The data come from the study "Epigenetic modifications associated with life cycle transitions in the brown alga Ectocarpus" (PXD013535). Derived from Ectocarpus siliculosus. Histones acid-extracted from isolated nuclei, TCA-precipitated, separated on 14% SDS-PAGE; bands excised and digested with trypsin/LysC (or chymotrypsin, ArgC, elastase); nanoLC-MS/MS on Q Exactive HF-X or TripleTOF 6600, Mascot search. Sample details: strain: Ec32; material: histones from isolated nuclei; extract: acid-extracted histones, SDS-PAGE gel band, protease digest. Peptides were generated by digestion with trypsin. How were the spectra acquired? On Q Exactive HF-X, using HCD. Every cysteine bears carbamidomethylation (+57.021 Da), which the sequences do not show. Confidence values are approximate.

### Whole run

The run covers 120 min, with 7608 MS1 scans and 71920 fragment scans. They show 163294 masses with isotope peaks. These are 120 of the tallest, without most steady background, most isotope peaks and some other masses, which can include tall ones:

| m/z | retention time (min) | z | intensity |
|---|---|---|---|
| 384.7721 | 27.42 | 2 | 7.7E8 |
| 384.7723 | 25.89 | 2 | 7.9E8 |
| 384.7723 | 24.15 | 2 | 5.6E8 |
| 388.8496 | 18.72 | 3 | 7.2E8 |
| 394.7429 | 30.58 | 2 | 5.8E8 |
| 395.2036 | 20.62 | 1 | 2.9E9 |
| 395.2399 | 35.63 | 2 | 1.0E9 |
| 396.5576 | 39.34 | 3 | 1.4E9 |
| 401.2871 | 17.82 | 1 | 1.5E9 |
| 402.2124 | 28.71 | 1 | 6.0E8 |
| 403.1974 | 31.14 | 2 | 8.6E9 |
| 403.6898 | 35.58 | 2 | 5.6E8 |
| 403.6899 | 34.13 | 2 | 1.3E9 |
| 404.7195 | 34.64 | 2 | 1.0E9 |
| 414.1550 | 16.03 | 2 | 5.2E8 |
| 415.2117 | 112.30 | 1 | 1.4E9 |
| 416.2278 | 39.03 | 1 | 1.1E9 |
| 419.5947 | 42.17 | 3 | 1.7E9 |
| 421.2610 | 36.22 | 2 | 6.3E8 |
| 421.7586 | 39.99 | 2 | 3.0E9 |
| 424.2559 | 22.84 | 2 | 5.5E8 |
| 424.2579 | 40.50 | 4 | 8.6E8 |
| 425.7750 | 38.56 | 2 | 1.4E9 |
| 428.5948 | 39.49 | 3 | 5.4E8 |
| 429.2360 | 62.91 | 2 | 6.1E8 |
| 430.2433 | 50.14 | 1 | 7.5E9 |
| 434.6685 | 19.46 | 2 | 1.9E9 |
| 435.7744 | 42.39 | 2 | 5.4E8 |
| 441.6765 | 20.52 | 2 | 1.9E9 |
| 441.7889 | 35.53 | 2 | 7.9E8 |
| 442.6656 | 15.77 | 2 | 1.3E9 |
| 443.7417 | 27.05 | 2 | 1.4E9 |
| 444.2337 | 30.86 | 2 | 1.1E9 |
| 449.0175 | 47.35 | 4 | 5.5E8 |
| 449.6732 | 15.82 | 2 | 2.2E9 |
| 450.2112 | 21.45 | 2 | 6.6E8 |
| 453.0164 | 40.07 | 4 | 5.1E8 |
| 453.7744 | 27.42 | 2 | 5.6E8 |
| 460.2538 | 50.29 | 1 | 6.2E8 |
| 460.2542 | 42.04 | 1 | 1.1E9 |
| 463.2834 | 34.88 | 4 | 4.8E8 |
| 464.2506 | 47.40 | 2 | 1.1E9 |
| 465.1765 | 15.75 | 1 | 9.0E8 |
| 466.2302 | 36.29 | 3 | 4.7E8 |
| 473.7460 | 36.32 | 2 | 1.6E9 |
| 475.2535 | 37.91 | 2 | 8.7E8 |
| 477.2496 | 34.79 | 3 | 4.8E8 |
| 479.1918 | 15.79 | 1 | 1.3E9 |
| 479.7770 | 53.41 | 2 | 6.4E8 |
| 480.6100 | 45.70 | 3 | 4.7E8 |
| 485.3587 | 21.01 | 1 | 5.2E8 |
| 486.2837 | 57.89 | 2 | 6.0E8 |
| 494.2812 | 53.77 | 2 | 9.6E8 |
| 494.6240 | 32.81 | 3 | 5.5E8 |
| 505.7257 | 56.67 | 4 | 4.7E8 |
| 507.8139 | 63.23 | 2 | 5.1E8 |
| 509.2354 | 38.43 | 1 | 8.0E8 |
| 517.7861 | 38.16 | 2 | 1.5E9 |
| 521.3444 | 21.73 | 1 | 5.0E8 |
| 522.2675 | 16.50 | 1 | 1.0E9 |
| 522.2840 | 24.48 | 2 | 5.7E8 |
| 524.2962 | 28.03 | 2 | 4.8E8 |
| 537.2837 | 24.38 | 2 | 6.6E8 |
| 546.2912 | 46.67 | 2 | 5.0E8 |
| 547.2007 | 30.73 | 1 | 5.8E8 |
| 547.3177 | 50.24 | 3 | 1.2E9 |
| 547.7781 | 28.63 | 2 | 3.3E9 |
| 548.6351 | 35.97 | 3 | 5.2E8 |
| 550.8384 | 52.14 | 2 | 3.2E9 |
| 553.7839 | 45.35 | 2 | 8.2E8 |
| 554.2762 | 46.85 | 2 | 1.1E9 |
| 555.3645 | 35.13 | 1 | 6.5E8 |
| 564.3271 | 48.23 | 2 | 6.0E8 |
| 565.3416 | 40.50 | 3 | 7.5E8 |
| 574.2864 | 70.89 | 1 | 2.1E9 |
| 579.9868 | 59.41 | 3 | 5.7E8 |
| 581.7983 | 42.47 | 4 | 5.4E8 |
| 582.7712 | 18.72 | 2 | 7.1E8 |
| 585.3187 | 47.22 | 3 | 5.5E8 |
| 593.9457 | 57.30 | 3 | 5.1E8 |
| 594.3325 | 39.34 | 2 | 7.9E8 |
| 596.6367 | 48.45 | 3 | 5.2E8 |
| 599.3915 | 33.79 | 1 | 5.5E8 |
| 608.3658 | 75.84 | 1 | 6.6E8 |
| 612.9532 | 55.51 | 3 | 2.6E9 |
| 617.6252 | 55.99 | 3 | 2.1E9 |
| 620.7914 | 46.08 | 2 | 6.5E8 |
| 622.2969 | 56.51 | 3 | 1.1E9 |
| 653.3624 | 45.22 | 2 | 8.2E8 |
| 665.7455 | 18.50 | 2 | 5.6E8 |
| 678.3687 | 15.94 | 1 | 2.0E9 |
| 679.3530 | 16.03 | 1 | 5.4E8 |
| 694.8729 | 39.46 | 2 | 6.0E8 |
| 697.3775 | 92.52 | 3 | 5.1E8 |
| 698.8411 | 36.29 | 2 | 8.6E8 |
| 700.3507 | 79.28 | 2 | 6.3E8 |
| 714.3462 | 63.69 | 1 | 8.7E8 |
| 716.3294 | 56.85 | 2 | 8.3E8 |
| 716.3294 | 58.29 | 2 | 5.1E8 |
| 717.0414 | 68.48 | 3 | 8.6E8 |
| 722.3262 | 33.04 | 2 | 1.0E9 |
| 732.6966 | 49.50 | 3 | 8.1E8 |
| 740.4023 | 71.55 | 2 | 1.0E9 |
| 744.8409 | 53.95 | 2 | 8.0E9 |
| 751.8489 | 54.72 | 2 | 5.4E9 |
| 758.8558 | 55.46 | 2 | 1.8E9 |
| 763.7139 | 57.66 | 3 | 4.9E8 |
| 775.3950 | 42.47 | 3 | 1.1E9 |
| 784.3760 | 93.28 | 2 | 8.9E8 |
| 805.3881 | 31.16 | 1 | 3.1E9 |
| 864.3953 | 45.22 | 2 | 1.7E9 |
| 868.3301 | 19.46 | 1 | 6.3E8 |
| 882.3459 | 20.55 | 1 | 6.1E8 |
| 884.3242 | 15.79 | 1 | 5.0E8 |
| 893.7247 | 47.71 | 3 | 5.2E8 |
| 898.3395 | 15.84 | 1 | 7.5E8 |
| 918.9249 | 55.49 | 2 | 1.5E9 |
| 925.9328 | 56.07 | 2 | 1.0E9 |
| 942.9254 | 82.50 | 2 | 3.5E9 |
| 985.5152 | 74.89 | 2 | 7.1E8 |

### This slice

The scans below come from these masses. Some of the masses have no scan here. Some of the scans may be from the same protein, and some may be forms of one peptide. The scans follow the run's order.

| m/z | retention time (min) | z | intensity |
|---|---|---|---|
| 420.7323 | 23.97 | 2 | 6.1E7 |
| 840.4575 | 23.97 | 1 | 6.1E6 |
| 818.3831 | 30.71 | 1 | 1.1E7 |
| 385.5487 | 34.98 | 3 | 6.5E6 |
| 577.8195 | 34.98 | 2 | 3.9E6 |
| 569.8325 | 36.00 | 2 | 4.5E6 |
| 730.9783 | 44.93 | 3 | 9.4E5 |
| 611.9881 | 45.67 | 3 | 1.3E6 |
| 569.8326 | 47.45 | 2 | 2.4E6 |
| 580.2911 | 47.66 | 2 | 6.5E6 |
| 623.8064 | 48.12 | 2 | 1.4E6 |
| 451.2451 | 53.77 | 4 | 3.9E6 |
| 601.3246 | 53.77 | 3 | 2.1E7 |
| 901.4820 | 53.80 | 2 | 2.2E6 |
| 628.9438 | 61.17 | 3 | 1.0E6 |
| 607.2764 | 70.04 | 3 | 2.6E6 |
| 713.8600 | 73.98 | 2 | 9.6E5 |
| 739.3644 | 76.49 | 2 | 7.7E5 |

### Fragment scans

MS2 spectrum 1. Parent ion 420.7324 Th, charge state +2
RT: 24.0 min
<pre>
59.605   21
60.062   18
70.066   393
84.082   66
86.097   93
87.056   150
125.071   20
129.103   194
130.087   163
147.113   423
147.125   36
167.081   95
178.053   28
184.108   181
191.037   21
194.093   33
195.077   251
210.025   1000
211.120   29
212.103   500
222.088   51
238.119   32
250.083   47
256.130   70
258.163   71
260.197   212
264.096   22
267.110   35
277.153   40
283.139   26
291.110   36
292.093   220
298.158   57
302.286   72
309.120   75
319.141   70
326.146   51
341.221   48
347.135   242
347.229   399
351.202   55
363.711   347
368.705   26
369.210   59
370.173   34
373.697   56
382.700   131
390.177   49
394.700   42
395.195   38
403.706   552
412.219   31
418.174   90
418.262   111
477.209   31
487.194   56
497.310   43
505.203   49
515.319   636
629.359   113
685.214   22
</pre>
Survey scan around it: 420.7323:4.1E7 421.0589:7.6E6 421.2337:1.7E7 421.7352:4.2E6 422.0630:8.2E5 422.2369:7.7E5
Sequences that fit:
1. NPNPASIK	very high, 99%
Source protein: Photosystem I reaction center subunit II (psaD, D1J785)
Fragment matches: 147.113 (y1 +K), 260.197 (y2 +I), 347.229 (y3 +S), 418.262 (y4 +A), 515.319 (y5 +P), 258.163 (y5²⁺), 629.359 (y6 +N), 363.711 (y7²⁺ +P), 212.103 (b2 +NP), 326.146 (b3 +N), 129.103 (y1-H2O), 130.087 (y1-NH3), 497.310 (y5-H2O), 194.093 (b2-H2O), 195.077 (b2-NH3), 309.120 (b3-NH3), 477.209 (b5-NH3), 87.056 (a1), 184.108 (a2), 412.219 (parent-NH3²⁺), 238.119 (internal PAS-H2O), 256.130 (internal PAS), 283.139 (internal NPA), 370.173 (internal NPAS), 70.066 (immonium P), 84.082 (immonium K-NH3), 86.097 (immonium L/I)

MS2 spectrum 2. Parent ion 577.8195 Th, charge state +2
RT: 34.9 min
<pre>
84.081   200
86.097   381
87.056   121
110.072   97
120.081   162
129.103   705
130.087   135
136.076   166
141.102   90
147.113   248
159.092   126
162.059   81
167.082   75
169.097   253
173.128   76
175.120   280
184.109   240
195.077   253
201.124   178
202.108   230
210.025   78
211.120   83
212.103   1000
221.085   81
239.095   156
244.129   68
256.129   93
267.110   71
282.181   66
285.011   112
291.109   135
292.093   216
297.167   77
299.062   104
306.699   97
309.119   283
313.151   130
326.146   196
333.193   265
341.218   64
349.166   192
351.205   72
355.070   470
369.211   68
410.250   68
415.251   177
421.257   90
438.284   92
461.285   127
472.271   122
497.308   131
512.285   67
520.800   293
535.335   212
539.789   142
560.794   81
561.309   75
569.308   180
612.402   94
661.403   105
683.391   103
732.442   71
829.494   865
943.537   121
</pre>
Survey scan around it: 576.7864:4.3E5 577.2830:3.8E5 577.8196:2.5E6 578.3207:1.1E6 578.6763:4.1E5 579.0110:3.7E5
Relative to scan 1, the neutral mass is about 314.17 Da heavier. Shared peaks include that scan's b2, b3 and y1. Moved by the same mass, divided by the ion's charge: scan 1's y3 to 661.403 (y5 here), y4 to 732.442 (y6 here), y5 to 829.494 (y7 here), y5²⁺ to 415.251 (y7²⁺ here), y6 to 943.537 (y8 here).
Sequences that fit:
1. NPNPASIKWK	very high, 99%
Source protein: Photosystem I reaction center subunit II (psaD, D1J785)
Fragment matches: 147.113 (y1 +K), 333.193 (y2 +W), 461.285 (y3 +K), 661.403 (y5 +SI), 732.442 (y6 +A), 829.494 (y7 +P), 415.251 (y7²⁺), 943.537 (y8 +N), 472.271 (y8²⁺), 520.800 (y9²⁺ +P), 212.103 (b2 +NP), 326.146 (b3 +N), 129.103 (y1-H2O), 130.087 (y1-NH3), 512.285 (y9-NH3²⁺), 195.077 (b2-NH3), 309.119 (b3-NH3), 87.056 (a1), 184.109 (a2), 569.308 (parent-NH3²⁺), 141.102 (internal PA-CO), 169.097 (internal PA), 173.128 (internal SI-CO), 201.124 (internal SI), 256.129 (internal PAS), 369.211 (internal PASI), 497.308 (internal PASIK), 683.391 (internal PASIKW), 84.081 (immonium K-NH3), 86.097 (immonium L/I), 159.092 (immonium W)

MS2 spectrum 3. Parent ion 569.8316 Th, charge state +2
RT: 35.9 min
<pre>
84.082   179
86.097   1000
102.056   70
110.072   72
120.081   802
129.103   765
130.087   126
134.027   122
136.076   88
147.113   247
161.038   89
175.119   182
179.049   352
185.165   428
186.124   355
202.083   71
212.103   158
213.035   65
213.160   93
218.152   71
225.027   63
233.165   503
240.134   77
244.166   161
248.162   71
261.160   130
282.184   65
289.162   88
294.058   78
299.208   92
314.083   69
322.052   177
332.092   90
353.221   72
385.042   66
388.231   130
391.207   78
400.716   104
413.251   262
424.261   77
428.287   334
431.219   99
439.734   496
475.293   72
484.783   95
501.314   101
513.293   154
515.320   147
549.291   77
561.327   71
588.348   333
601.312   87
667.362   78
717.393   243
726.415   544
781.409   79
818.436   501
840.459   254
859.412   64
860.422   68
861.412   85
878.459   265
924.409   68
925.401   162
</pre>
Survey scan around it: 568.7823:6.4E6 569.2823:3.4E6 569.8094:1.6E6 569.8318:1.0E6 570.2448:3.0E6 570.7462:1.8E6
Sequences that fit:
1. IGKNPNPASIK	very high, 99%
Source protein: Photosystem I reaction center subunit II (psaD, D1J785)
Fragment matches: 147.113 (y1 +K), 515.320 (y5), 726.415 (y7 +PN), 840.459 (y8 +N), 484.783 (y9²⁺ +K), 513.293 (y10²⁺ +G), 299.208 (b3 +IGK), 413.251 (b4 +N), 129.103 (y1-H2O), 130.087 (y1-NH3), 282.184 (b3-NH3), 84.082 (immonium K-NH3), 86.097 (immonium L/I)

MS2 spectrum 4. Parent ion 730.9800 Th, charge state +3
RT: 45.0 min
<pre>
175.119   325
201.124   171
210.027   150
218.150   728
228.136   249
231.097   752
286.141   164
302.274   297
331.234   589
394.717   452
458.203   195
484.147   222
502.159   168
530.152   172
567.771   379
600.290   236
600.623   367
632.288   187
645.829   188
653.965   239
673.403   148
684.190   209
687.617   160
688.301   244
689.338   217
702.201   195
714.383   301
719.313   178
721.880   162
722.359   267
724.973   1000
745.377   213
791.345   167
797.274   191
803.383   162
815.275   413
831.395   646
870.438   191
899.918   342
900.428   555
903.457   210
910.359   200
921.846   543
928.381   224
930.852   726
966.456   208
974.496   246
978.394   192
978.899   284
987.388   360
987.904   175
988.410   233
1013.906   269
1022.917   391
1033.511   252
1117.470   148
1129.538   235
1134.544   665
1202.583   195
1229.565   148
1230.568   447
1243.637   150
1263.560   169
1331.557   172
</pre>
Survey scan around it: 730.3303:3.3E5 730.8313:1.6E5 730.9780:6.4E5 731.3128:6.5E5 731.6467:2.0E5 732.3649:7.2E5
Sequences that fit: no peptide assigned

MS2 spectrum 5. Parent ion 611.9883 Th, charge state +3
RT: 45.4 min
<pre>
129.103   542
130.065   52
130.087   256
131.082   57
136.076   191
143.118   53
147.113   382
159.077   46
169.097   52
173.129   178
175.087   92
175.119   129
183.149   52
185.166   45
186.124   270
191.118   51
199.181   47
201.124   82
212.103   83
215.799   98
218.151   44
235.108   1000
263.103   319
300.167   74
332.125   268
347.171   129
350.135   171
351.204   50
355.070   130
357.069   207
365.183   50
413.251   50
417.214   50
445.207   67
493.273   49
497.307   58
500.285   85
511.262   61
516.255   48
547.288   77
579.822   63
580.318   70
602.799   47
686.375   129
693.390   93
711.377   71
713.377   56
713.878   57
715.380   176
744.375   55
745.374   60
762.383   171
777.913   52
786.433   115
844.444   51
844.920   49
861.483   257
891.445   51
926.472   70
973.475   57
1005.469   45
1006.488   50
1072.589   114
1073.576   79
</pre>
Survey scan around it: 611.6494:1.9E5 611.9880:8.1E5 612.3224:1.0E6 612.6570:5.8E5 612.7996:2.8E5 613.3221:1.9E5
Sequences that fit:
1. DFSIGKNPNPASIKW(diox)K	high, 90%
Source protein: Photosystem I reaction center subunit II (psaD, D1J785)
Fragment matches: 147.113 (y1 +K), 365.183 (y2 +W(diox)), 493.273 (y3 +K), 693.390 (y5 +SI), 861.483 (y7 +PA), 1072.589 (y9 +PN), 686.375 (y12²⁺ +GKN), 786.433 (y14²⁺ +SI), 263.103 (b2 +DF), 350.135 (b3 +S), 762.383 (b7), 973.475 (b9 +PN), 129.103 (y1-H2O), 130.087 (y1-NH3), 347.171 (y2-H2O), 777.913 (y14-NH3²⁺), 332.125 (b3-H2O), 445.207 (b4-H2O), 744.375 (b7-H2O), 235.108 (a2), 131.082 (internal AS-CO), 159.077 (internal AS), 169.097 (internal PA), 173.129 (internal SI-CO), 186.124 (internal GK), 201.124 (internal SI), 212.103 (internal NP), 300.167 (internal GKN), 413.251 (internal IGKN), 497.307 (internal PASIK), 547.288 (internal SIKW(diox)), 715.380 (internal PASIKW(diox))

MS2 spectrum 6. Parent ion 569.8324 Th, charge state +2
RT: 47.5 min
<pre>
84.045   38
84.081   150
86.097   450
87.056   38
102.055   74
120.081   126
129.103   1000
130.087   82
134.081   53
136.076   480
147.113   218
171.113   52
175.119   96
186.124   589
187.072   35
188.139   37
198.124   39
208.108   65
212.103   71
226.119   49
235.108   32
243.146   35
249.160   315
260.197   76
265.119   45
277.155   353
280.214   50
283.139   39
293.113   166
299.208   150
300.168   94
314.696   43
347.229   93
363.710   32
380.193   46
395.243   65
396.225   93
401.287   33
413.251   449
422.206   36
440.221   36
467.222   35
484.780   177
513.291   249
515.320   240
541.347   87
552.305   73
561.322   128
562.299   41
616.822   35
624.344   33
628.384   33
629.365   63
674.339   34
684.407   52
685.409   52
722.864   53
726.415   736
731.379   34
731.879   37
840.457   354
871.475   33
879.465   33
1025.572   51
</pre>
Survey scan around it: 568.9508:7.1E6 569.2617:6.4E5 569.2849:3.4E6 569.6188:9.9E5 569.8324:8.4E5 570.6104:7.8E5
The same precursor as scan 3, but 12 min later. The peaks in common include that scan's b3, b4, y1, y5, y7, y8, y9²⁺ and y10²⁺.
Sequences that fit:
1. IGKNPNPASIK	very high, 99%
Source protein: Photosystem I reaction center subunit II (psaD, D1J785)
Fragment matches: 147.113 (y1 +K), 260.197 (y2 +I), 347.229 (y3 +S), 515.320 (y5 +PA), 629.365 (y6 +N), 726.415 (y7 +P), 363.710 (y7²⁺), 840.457 (y8 +N), 484.780 (y9²⁺ +K), 1025.572 (y10 +G), 513.291 (y10²⁺), 171.113 (b2 +IG), 299.208 (b3 +K), 413.251 (b4 +N), 624.344 (b6 +PN), 879.465 (b9 +PAS), 129.103 (y1-H2O), 130.087 (y1-NH3), 249.160 (y5-H2O²⁺), 395.243 (b4-H2O), 396.225 (b4-NH3), 561.322 (parent-NH3²⁺), 186.124 (internal GK), 212.103 (internal NP), 243.146 (internal KN), 283.139 (internal NPA), 300.168 (internal GKN), 380.193 (internal PNPA), 467.222 (internal PNPAS), 84.081 (immonium K-NH3), 86.097 (immonium L/I), 87.056 (immonium N)

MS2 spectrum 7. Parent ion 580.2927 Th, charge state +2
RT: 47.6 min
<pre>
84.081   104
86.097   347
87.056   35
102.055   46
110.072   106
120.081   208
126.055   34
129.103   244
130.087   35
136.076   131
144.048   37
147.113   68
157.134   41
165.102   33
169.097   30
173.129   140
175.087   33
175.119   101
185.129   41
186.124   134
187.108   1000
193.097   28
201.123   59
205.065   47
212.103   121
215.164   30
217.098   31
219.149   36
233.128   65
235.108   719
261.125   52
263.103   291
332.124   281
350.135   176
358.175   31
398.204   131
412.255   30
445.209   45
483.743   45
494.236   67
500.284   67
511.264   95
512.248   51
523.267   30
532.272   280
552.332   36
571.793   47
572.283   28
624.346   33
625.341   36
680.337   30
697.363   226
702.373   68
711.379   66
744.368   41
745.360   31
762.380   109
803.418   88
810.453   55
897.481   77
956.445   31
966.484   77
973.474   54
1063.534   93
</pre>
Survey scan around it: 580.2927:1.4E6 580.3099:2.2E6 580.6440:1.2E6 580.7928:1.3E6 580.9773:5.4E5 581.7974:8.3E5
Against scan 5, this peptide measures about 674.37 Da lighter. Shared peaks include scan 5's b2, b3, b7 and b9. Moved by the same mass: that scan's y7 to 187.108 (y2 here).
Sequences that fit:
1. DFSIGKNPNPA	very high, 99%
Source protein: Photosystem I reaction center subunit II (psaD, D1J785)
Fragment matches: 187.108 (y2 +PA), 398.204 (y4 +PN), 512.248 (y5 +N), 697.363 (y7 +GK), 810.453 (y8 +I), 897.481 (y9 +S), 263.103 (b2 +DF), 350.135 (b3 +S), 762.380 (b7), 973.474 (b9 +PN), 169.097 (y2-H2O), 680.337 (y7-NH3), 332.124 (b3-H2O), 445.209 (b4-H2O), 744.368 (b7-H2O), 956.445 (b9-NH3), 235.108 (a2), 173.129 (internal SI-CO), 186.124 (internal GK), 201.123 (internal SI), 212.103 (internal NP), 84.081 (immonium K-NH3), 86.097 (immonium L/I), 87.056 (immonium N), 120.081 (immonium F)

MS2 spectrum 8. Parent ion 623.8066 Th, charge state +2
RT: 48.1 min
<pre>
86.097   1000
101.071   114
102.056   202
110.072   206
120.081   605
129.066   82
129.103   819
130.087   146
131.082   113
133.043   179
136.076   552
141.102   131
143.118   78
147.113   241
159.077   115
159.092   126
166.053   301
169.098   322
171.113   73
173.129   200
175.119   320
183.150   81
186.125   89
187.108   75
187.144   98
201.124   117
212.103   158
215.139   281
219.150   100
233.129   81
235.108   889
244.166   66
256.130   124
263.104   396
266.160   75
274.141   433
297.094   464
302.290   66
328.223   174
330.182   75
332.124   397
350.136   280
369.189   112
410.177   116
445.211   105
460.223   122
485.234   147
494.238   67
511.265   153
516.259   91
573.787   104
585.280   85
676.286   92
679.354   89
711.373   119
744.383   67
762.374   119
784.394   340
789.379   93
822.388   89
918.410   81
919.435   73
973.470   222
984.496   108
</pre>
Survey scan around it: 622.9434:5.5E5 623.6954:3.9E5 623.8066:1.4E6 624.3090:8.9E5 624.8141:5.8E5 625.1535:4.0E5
Relative to scan 7, this peptide measures about 87.03 Da heavier. Shared peaks include that scan's b2, b3, b7 and b9. Shifted by that mass: scan 7's y2 to 274.141 (y3 here), y4 to 485.234 (y5 here), y7 to 784.394 (y8 here), y9 to 984.496 (y10 here).
Sequences that fit:
1. DFSIGKNPNPAS	moderate, 65%
2. none of these	very low, 35%
Source protein: Photosystem I reaction center subunit II (psaD, D1J785), if the peptide is right
Fragment matches: 274.141 (y3 +PAS), 485.234 (y5 +PN), 784.394 (y8 +GKN), 984.496 (y10 +SI), 263.104 (b2 +DF), 350.136 (b3 +S), 762.374 (b7), 973.470 (b9 +PN), 159.077 (y2-H2O), 256.130 (y3-H2O), 332.124 (b3-H2O), 445.211 (b4-H2O), 235.108 (a2), 141.102 (internal PA-CO), 143.118 (internal IG-CO), 169.098 (internal PA), 171.113 (internal IG), 173.129 (internal SI-CO), 186.125 (internal GK), 201.124 (internal SI), 212.103 (internal NP), 86.097 (immonium L/I), 120.081 (immonium F)

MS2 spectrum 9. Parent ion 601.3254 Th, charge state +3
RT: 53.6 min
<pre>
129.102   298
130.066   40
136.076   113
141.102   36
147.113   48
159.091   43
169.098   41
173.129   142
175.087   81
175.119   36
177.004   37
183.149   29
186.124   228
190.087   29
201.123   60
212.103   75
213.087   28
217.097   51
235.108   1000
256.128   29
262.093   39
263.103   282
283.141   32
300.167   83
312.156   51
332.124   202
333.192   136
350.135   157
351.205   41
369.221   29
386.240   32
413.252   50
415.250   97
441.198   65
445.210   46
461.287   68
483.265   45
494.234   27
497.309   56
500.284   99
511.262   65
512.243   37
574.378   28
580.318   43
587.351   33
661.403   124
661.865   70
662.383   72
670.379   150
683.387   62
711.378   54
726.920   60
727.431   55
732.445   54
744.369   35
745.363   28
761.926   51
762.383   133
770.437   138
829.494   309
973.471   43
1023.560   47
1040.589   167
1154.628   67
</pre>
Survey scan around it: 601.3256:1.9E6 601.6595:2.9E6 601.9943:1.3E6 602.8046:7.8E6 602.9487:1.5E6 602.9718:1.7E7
Relative to scan 5, this peptide measures about 31.99 Da lighter. Recurring here: that scan's b2, b3, b7, b9 and y1. Moved by the same mass: scan 5's y2 to 333.192, y3 to 461.287, y5 to 661.403, y7 to 829.494, y9 to 1040.589.
Sequences that fit:
1. DFSIGKNPNPASIKWK	very high, 99%
Source protein: Photosystem I reaction center subunit II (psaD, D1J785)
Fragment matches: 147.113 (y1 +K), 333.192 (y2 +W), 461.287 (y3 +K), 661.403 (y5 +SI), 732.445 (y6 +A), 829.494 (y7 +P), 415.250 (y7²⁺), 1040.589 (y9 +PN), 1154.628 (y10 +N), 670.379 (y12²⁺ +GK), 726.920 (y13²⁺ +I), 770.437 (y14²⁺ +S), 263.103 (b2 +DF), 350.135 (b3 +S), 762.383 (b7), 973.471 (b9 +PN), 129.102 (y1-H2O), 1023.560 (y9-NH3), 661.865 (y12-NH3²⁺), 761.926 (y14-NH3²⁺), 332.124 (b3-H2O), 445.210 (b4-H2O), 744.369 (b7-H2O), 235.108 (a2), 141.102 (internal PA-CO), 169.098 (internal PA), 173.129 (internal SI-CO), 186.124 (internal GK), 201.123 (internal SI), 212.103 (internal NP), 256.128 (internal PAS), 283.141 (internal NPA), 300.167 (internal GKN), 386.240 (internal SIGK), 413.252 (internal IGKN), 497.309 (internal PASIK), 683.387 (internal PASIKW), 159.091 (immonium W)

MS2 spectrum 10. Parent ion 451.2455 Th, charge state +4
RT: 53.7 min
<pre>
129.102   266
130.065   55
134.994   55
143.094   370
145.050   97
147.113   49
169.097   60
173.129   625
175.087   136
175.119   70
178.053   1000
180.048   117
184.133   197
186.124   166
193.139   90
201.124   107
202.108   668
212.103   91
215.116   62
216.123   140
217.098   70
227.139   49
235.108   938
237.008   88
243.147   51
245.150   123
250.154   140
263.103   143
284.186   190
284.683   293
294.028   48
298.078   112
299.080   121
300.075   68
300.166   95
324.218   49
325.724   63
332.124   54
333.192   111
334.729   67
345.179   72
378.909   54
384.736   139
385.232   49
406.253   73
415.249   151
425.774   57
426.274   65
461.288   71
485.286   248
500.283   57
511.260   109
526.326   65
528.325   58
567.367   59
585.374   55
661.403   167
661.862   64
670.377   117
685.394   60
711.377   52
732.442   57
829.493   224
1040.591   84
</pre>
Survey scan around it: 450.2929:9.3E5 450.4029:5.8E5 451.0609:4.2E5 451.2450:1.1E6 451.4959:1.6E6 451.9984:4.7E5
The same neutral mass as scan 9, in a different charge state and at about the same time. Shared peaks include that scan's y2, y3, y5, y6, y7, y7²⁺, y9 and y12²⁺.
Sequences that fit:
1. DFSIGKNPNPASIKWK	very high, 99%
Source protein: Photosystem I reaction center subunit II (psaD, D1J785)
Fragment matches: 147.113 (y1 +K), 333.192 (y2 +W), 461.288 (y3 +K), 661.403 (y5 +SI), 732.442 (y6 +A), 829.493 (y7 +P), 415.249 (y7²⁺), 1040.591 (y9 +PN), 670.377 (y12²⁺ +GKN), 263.103 (b2 +DF), 129.102 (y1-H2O), 661.862 (y12-NH3²⁺), 332.124 (b3-H2O), 235.108 (a2), 300.166 (internal GKN)

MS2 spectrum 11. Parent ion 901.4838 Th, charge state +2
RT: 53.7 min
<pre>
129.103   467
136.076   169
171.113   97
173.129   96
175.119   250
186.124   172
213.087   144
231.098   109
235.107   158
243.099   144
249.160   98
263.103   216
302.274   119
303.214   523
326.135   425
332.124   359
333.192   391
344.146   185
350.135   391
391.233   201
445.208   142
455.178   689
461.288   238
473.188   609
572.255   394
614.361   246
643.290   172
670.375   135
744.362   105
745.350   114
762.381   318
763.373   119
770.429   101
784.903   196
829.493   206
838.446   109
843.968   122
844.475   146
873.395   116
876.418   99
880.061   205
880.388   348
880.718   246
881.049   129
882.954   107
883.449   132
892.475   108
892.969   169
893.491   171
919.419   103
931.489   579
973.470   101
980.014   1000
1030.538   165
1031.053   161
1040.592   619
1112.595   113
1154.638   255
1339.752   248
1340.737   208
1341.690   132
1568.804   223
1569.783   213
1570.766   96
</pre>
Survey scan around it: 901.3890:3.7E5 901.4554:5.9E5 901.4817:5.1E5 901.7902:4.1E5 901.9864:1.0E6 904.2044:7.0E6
Same neutral mass as scan 10, in a different charge state and at about the same time. Recurring here: scan 10's b2, y2, y3, y7, y9 and y12²⁺.
Sequences that fit:
1. DFSIGKNPNPASIKWK	very high, 99%
Source protein: Photosystem I reaction center subunit II (psaD, D1J785)
Fragment matches: 333.192 (y2 +WK), 461.288 (y3 +K), 829.493 (y7), 1040.592 (y9 +PN), 1154.638 (y10 +N), 1339.752 (y12 +GK), 670.375 (y12²⁺), 770.429 (y14²⁺ +SI), 843.968 (y15²⁺ +F), 263.103 (b2 +DF), 350.135 (b3 +S), 762.381 (b7), 973.470 (b9 +PN), 1341.690 (b13), 129.103 (y1-H2O), 332.124 (b3-H2O), 445.208 (b4-H2O), 744.362 (b7-H2O), 745.350 (b7-NH3), 235.107 (a2), 892.475 (parent-H2O²⁺), 892.969 (parent-NH3²⁺), 844.475 (y15²⁺ M+1)

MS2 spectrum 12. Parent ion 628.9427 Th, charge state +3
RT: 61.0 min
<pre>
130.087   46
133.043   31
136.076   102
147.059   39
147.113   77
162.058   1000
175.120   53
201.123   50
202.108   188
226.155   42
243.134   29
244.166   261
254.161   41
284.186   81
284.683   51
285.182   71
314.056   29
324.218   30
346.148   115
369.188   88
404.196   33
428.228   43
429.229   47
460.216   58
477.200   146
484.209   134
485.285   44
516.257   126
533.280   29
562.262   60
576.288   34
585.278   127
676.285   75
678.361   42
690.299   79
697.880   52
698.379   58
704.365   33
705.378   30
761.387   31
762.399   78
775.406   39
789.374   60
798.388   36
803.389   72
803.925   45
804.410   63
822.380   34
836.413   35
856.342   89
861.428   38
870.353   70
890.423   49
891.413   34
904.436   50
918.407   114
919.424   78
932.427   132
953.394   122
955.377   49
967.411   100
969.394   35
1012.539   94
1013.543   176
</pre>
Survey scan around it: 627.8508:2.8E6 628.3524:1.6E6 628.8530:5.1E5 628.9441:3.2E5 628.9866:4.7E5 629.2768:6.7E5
Sequences that fit: unidentified

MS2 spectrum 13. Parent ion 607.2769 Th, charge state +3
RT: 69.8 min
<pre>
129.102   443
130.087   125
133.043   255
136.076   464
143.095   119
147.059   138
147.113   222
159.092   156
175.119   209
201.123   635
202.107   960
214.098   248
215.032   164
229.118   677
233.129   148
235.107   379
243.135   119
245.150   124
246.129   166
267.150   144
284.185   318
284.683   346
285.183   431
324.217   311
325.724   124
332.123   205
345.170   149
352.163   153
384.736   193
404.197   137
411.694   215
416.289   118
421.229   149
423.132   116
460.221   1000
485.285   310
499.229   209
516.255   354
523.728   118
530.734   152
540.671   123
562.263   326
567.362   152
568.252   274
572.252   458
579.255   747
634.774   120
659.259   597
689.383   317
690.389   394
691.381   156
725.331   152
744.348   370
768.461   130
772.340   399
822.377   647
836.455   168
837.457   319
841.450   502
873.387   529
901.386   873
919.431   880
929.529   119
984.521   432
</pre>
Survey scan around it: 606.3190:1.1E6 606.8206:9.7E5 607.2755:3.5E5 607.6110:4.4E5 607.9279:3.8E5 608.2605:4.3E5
Sequences that fit: none found

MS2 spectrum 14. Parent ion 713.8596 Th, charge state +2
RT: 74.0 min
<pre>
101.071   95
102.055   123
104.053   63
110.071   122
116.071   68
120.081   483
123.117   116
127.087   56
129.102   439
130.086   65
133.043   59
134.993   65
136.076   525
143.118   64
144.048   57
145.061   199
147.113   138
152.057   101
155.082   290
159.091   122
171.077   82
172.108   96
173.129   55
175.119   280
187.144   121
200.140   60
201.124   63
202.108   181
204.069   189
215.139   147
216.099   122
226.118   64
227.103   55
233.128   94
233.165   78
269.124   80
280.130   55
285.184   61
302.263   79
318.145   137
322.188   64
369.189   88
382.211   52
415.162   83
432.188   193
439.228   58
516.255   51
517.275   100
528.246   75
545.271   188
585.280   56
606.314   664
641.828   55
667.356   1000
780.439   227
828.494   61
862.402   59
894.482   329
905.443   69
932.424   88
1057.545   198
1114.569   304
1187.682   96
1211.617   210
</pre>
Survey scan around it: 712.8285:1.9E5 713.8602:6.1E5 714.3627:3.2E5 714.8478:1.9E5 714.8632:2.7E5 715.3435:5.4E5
Sequences that fit:
1. SGAPGYNLPTFFR	very high, 99%
Source protein: Aminotransferase class I/classII large domain-containing protein (Esi_0027_0091, D7FUE4)
Fragment matches: 175.119 (y1 +R), 322.188 (y2 +F), 667.356 (y5 +PTF), 780.439 (y6 +L), 894.482 (y7 +N), 1057.545 (y8 +Y), 1114.569 (y9 +G), 1211.617 (y10 +P), 606.314 (y10²⁺), 641.828 (y11²⁺ +A), 145.061 (b2 +SG), 216.099 (b3 +A), 382.211 (y6-NH3²⁺), 439.228 (y7-NH3²⁺), 127.087 (internal PG-CO), 155.082 (internal PG), 226.118 (internal GAP), 318.145 (internal PGY), 432.188 (internal PGYN), 545.271 (internal PGYNL), 120.081 (immonium F), 136.076 (immonium Y)

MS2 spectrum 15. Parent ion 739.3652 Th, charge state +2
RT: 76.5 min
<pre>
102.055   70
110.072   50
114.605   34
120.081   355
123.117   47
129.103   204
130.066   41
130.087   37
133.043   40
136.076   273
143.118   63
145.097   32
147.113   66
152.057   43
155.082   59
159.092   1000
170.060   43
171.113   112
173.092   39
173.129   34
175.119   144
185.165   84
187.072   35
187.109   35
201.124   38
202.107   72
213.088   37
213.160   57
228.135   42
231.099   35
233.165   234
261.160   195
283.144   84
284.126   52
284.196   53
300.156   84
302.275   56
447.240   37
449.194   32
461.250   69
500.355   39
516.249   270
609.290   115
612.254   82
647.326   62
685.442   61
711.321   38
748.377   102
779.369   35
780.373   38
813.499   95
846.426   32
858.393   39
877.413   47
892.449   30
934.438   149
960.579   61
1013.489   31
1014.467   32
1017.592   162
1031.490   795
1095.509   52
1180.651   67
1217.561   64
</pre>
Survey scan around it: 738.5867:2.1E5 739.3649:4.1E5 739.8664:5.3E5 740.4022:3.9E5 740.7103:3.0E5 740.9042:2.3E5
Sequences that fit:
1. FLWPGETWTQGR	very high, 99%
Source protein: Aminotransferase class I/classII large domain-containing protein (Esi_0027_0091, D7FUE4)
Fragment matches: 175.119 (y1 +R), 461.250 (y4 +TQG), 647.326 (y5 +W), 748.377 (y6 +T), 877.413 (y7 +E), 934.438 (y8 +G), 1031.490 (y9 +P), 516.249 (y9²⁺), 1217.561 (y10 +W), 609.290 (y10²⁺), 261.160 (b2 +FL), 447.240 (b3 +W), 1013.489 (y9-H2O), 1014.467 (y9-NH3), 233.165 (a2), 155.082 (internal PG), 187.072 (internal GE), 213.088 (internal ET-H2O), 231.099 (internal ET), 284.126 (internal PGE), 102.055 (immonium E), 120.081 (immonium F), 159.092 (immonium W)

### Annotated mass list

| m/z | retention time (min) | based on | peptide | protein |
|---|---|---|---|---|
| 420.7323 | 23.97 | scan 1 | NPNPASIK | psaD |
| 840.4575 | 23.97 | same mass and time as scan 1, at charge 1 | NPNPASIK | psaD |
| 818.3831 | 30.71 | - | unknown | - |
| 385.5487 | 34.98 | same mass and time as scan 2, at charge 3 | NPNPASIKWK | psaD |
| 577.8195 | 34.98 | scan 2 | NPNPASIKWK | psaD |
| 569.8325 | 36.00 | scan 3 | IGKNPNPASIK | psaD |
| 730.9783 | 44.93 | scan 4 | unknown | - |
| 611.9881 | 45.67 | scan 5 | DFSIGKNPNPASIKW(diox)K | psaD |
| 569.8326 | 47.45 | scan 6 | IGKNPNPASIK | psaD |
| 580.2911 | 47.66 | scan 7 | DFSIGKNPNPA | psaD |
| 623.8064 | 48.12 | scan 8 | DFSIGKNPNPAS (uncertain) | psaD, if the peptide is right |
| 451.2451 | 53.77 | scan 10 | DFSIGKNPNPASIKWK | psaD |
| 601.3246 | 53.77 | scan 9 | DFSIGKNPNPASIKWK | psaD |
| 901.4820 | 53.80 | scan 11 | DFSIGKNPNPASIKWK | psaD |
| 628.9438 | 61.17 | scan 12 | unknown | - |
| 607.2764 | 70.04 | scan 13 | unknown | - |
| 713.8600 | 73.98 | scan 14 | SGAPGYNLPTFFR | Aminotransferase class I/classII large domain-containing protein (D7FUE4) |
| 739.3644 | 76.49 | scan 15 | FLWPGETWTQGR | Aminotransferase class I/classII large domain-containing protein (D7FUE4) |

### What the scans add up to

- Scans 1, 2, 3, 5, 6, 7, 9, 10 and 11: 5 peptides of Photosystem I reaction center subunit II (psaD, D1J785). These scans cover residues 117-132 of its 132 residues. Scan 8 may belong here too.
- Scans 14 and 15: 2 peptides of Aminotransferase class I/classII large domain-containing protein (Esi_0027_0091, D7FUE4). These scans cover residues 92-103 and 351-363 of its 386 residues.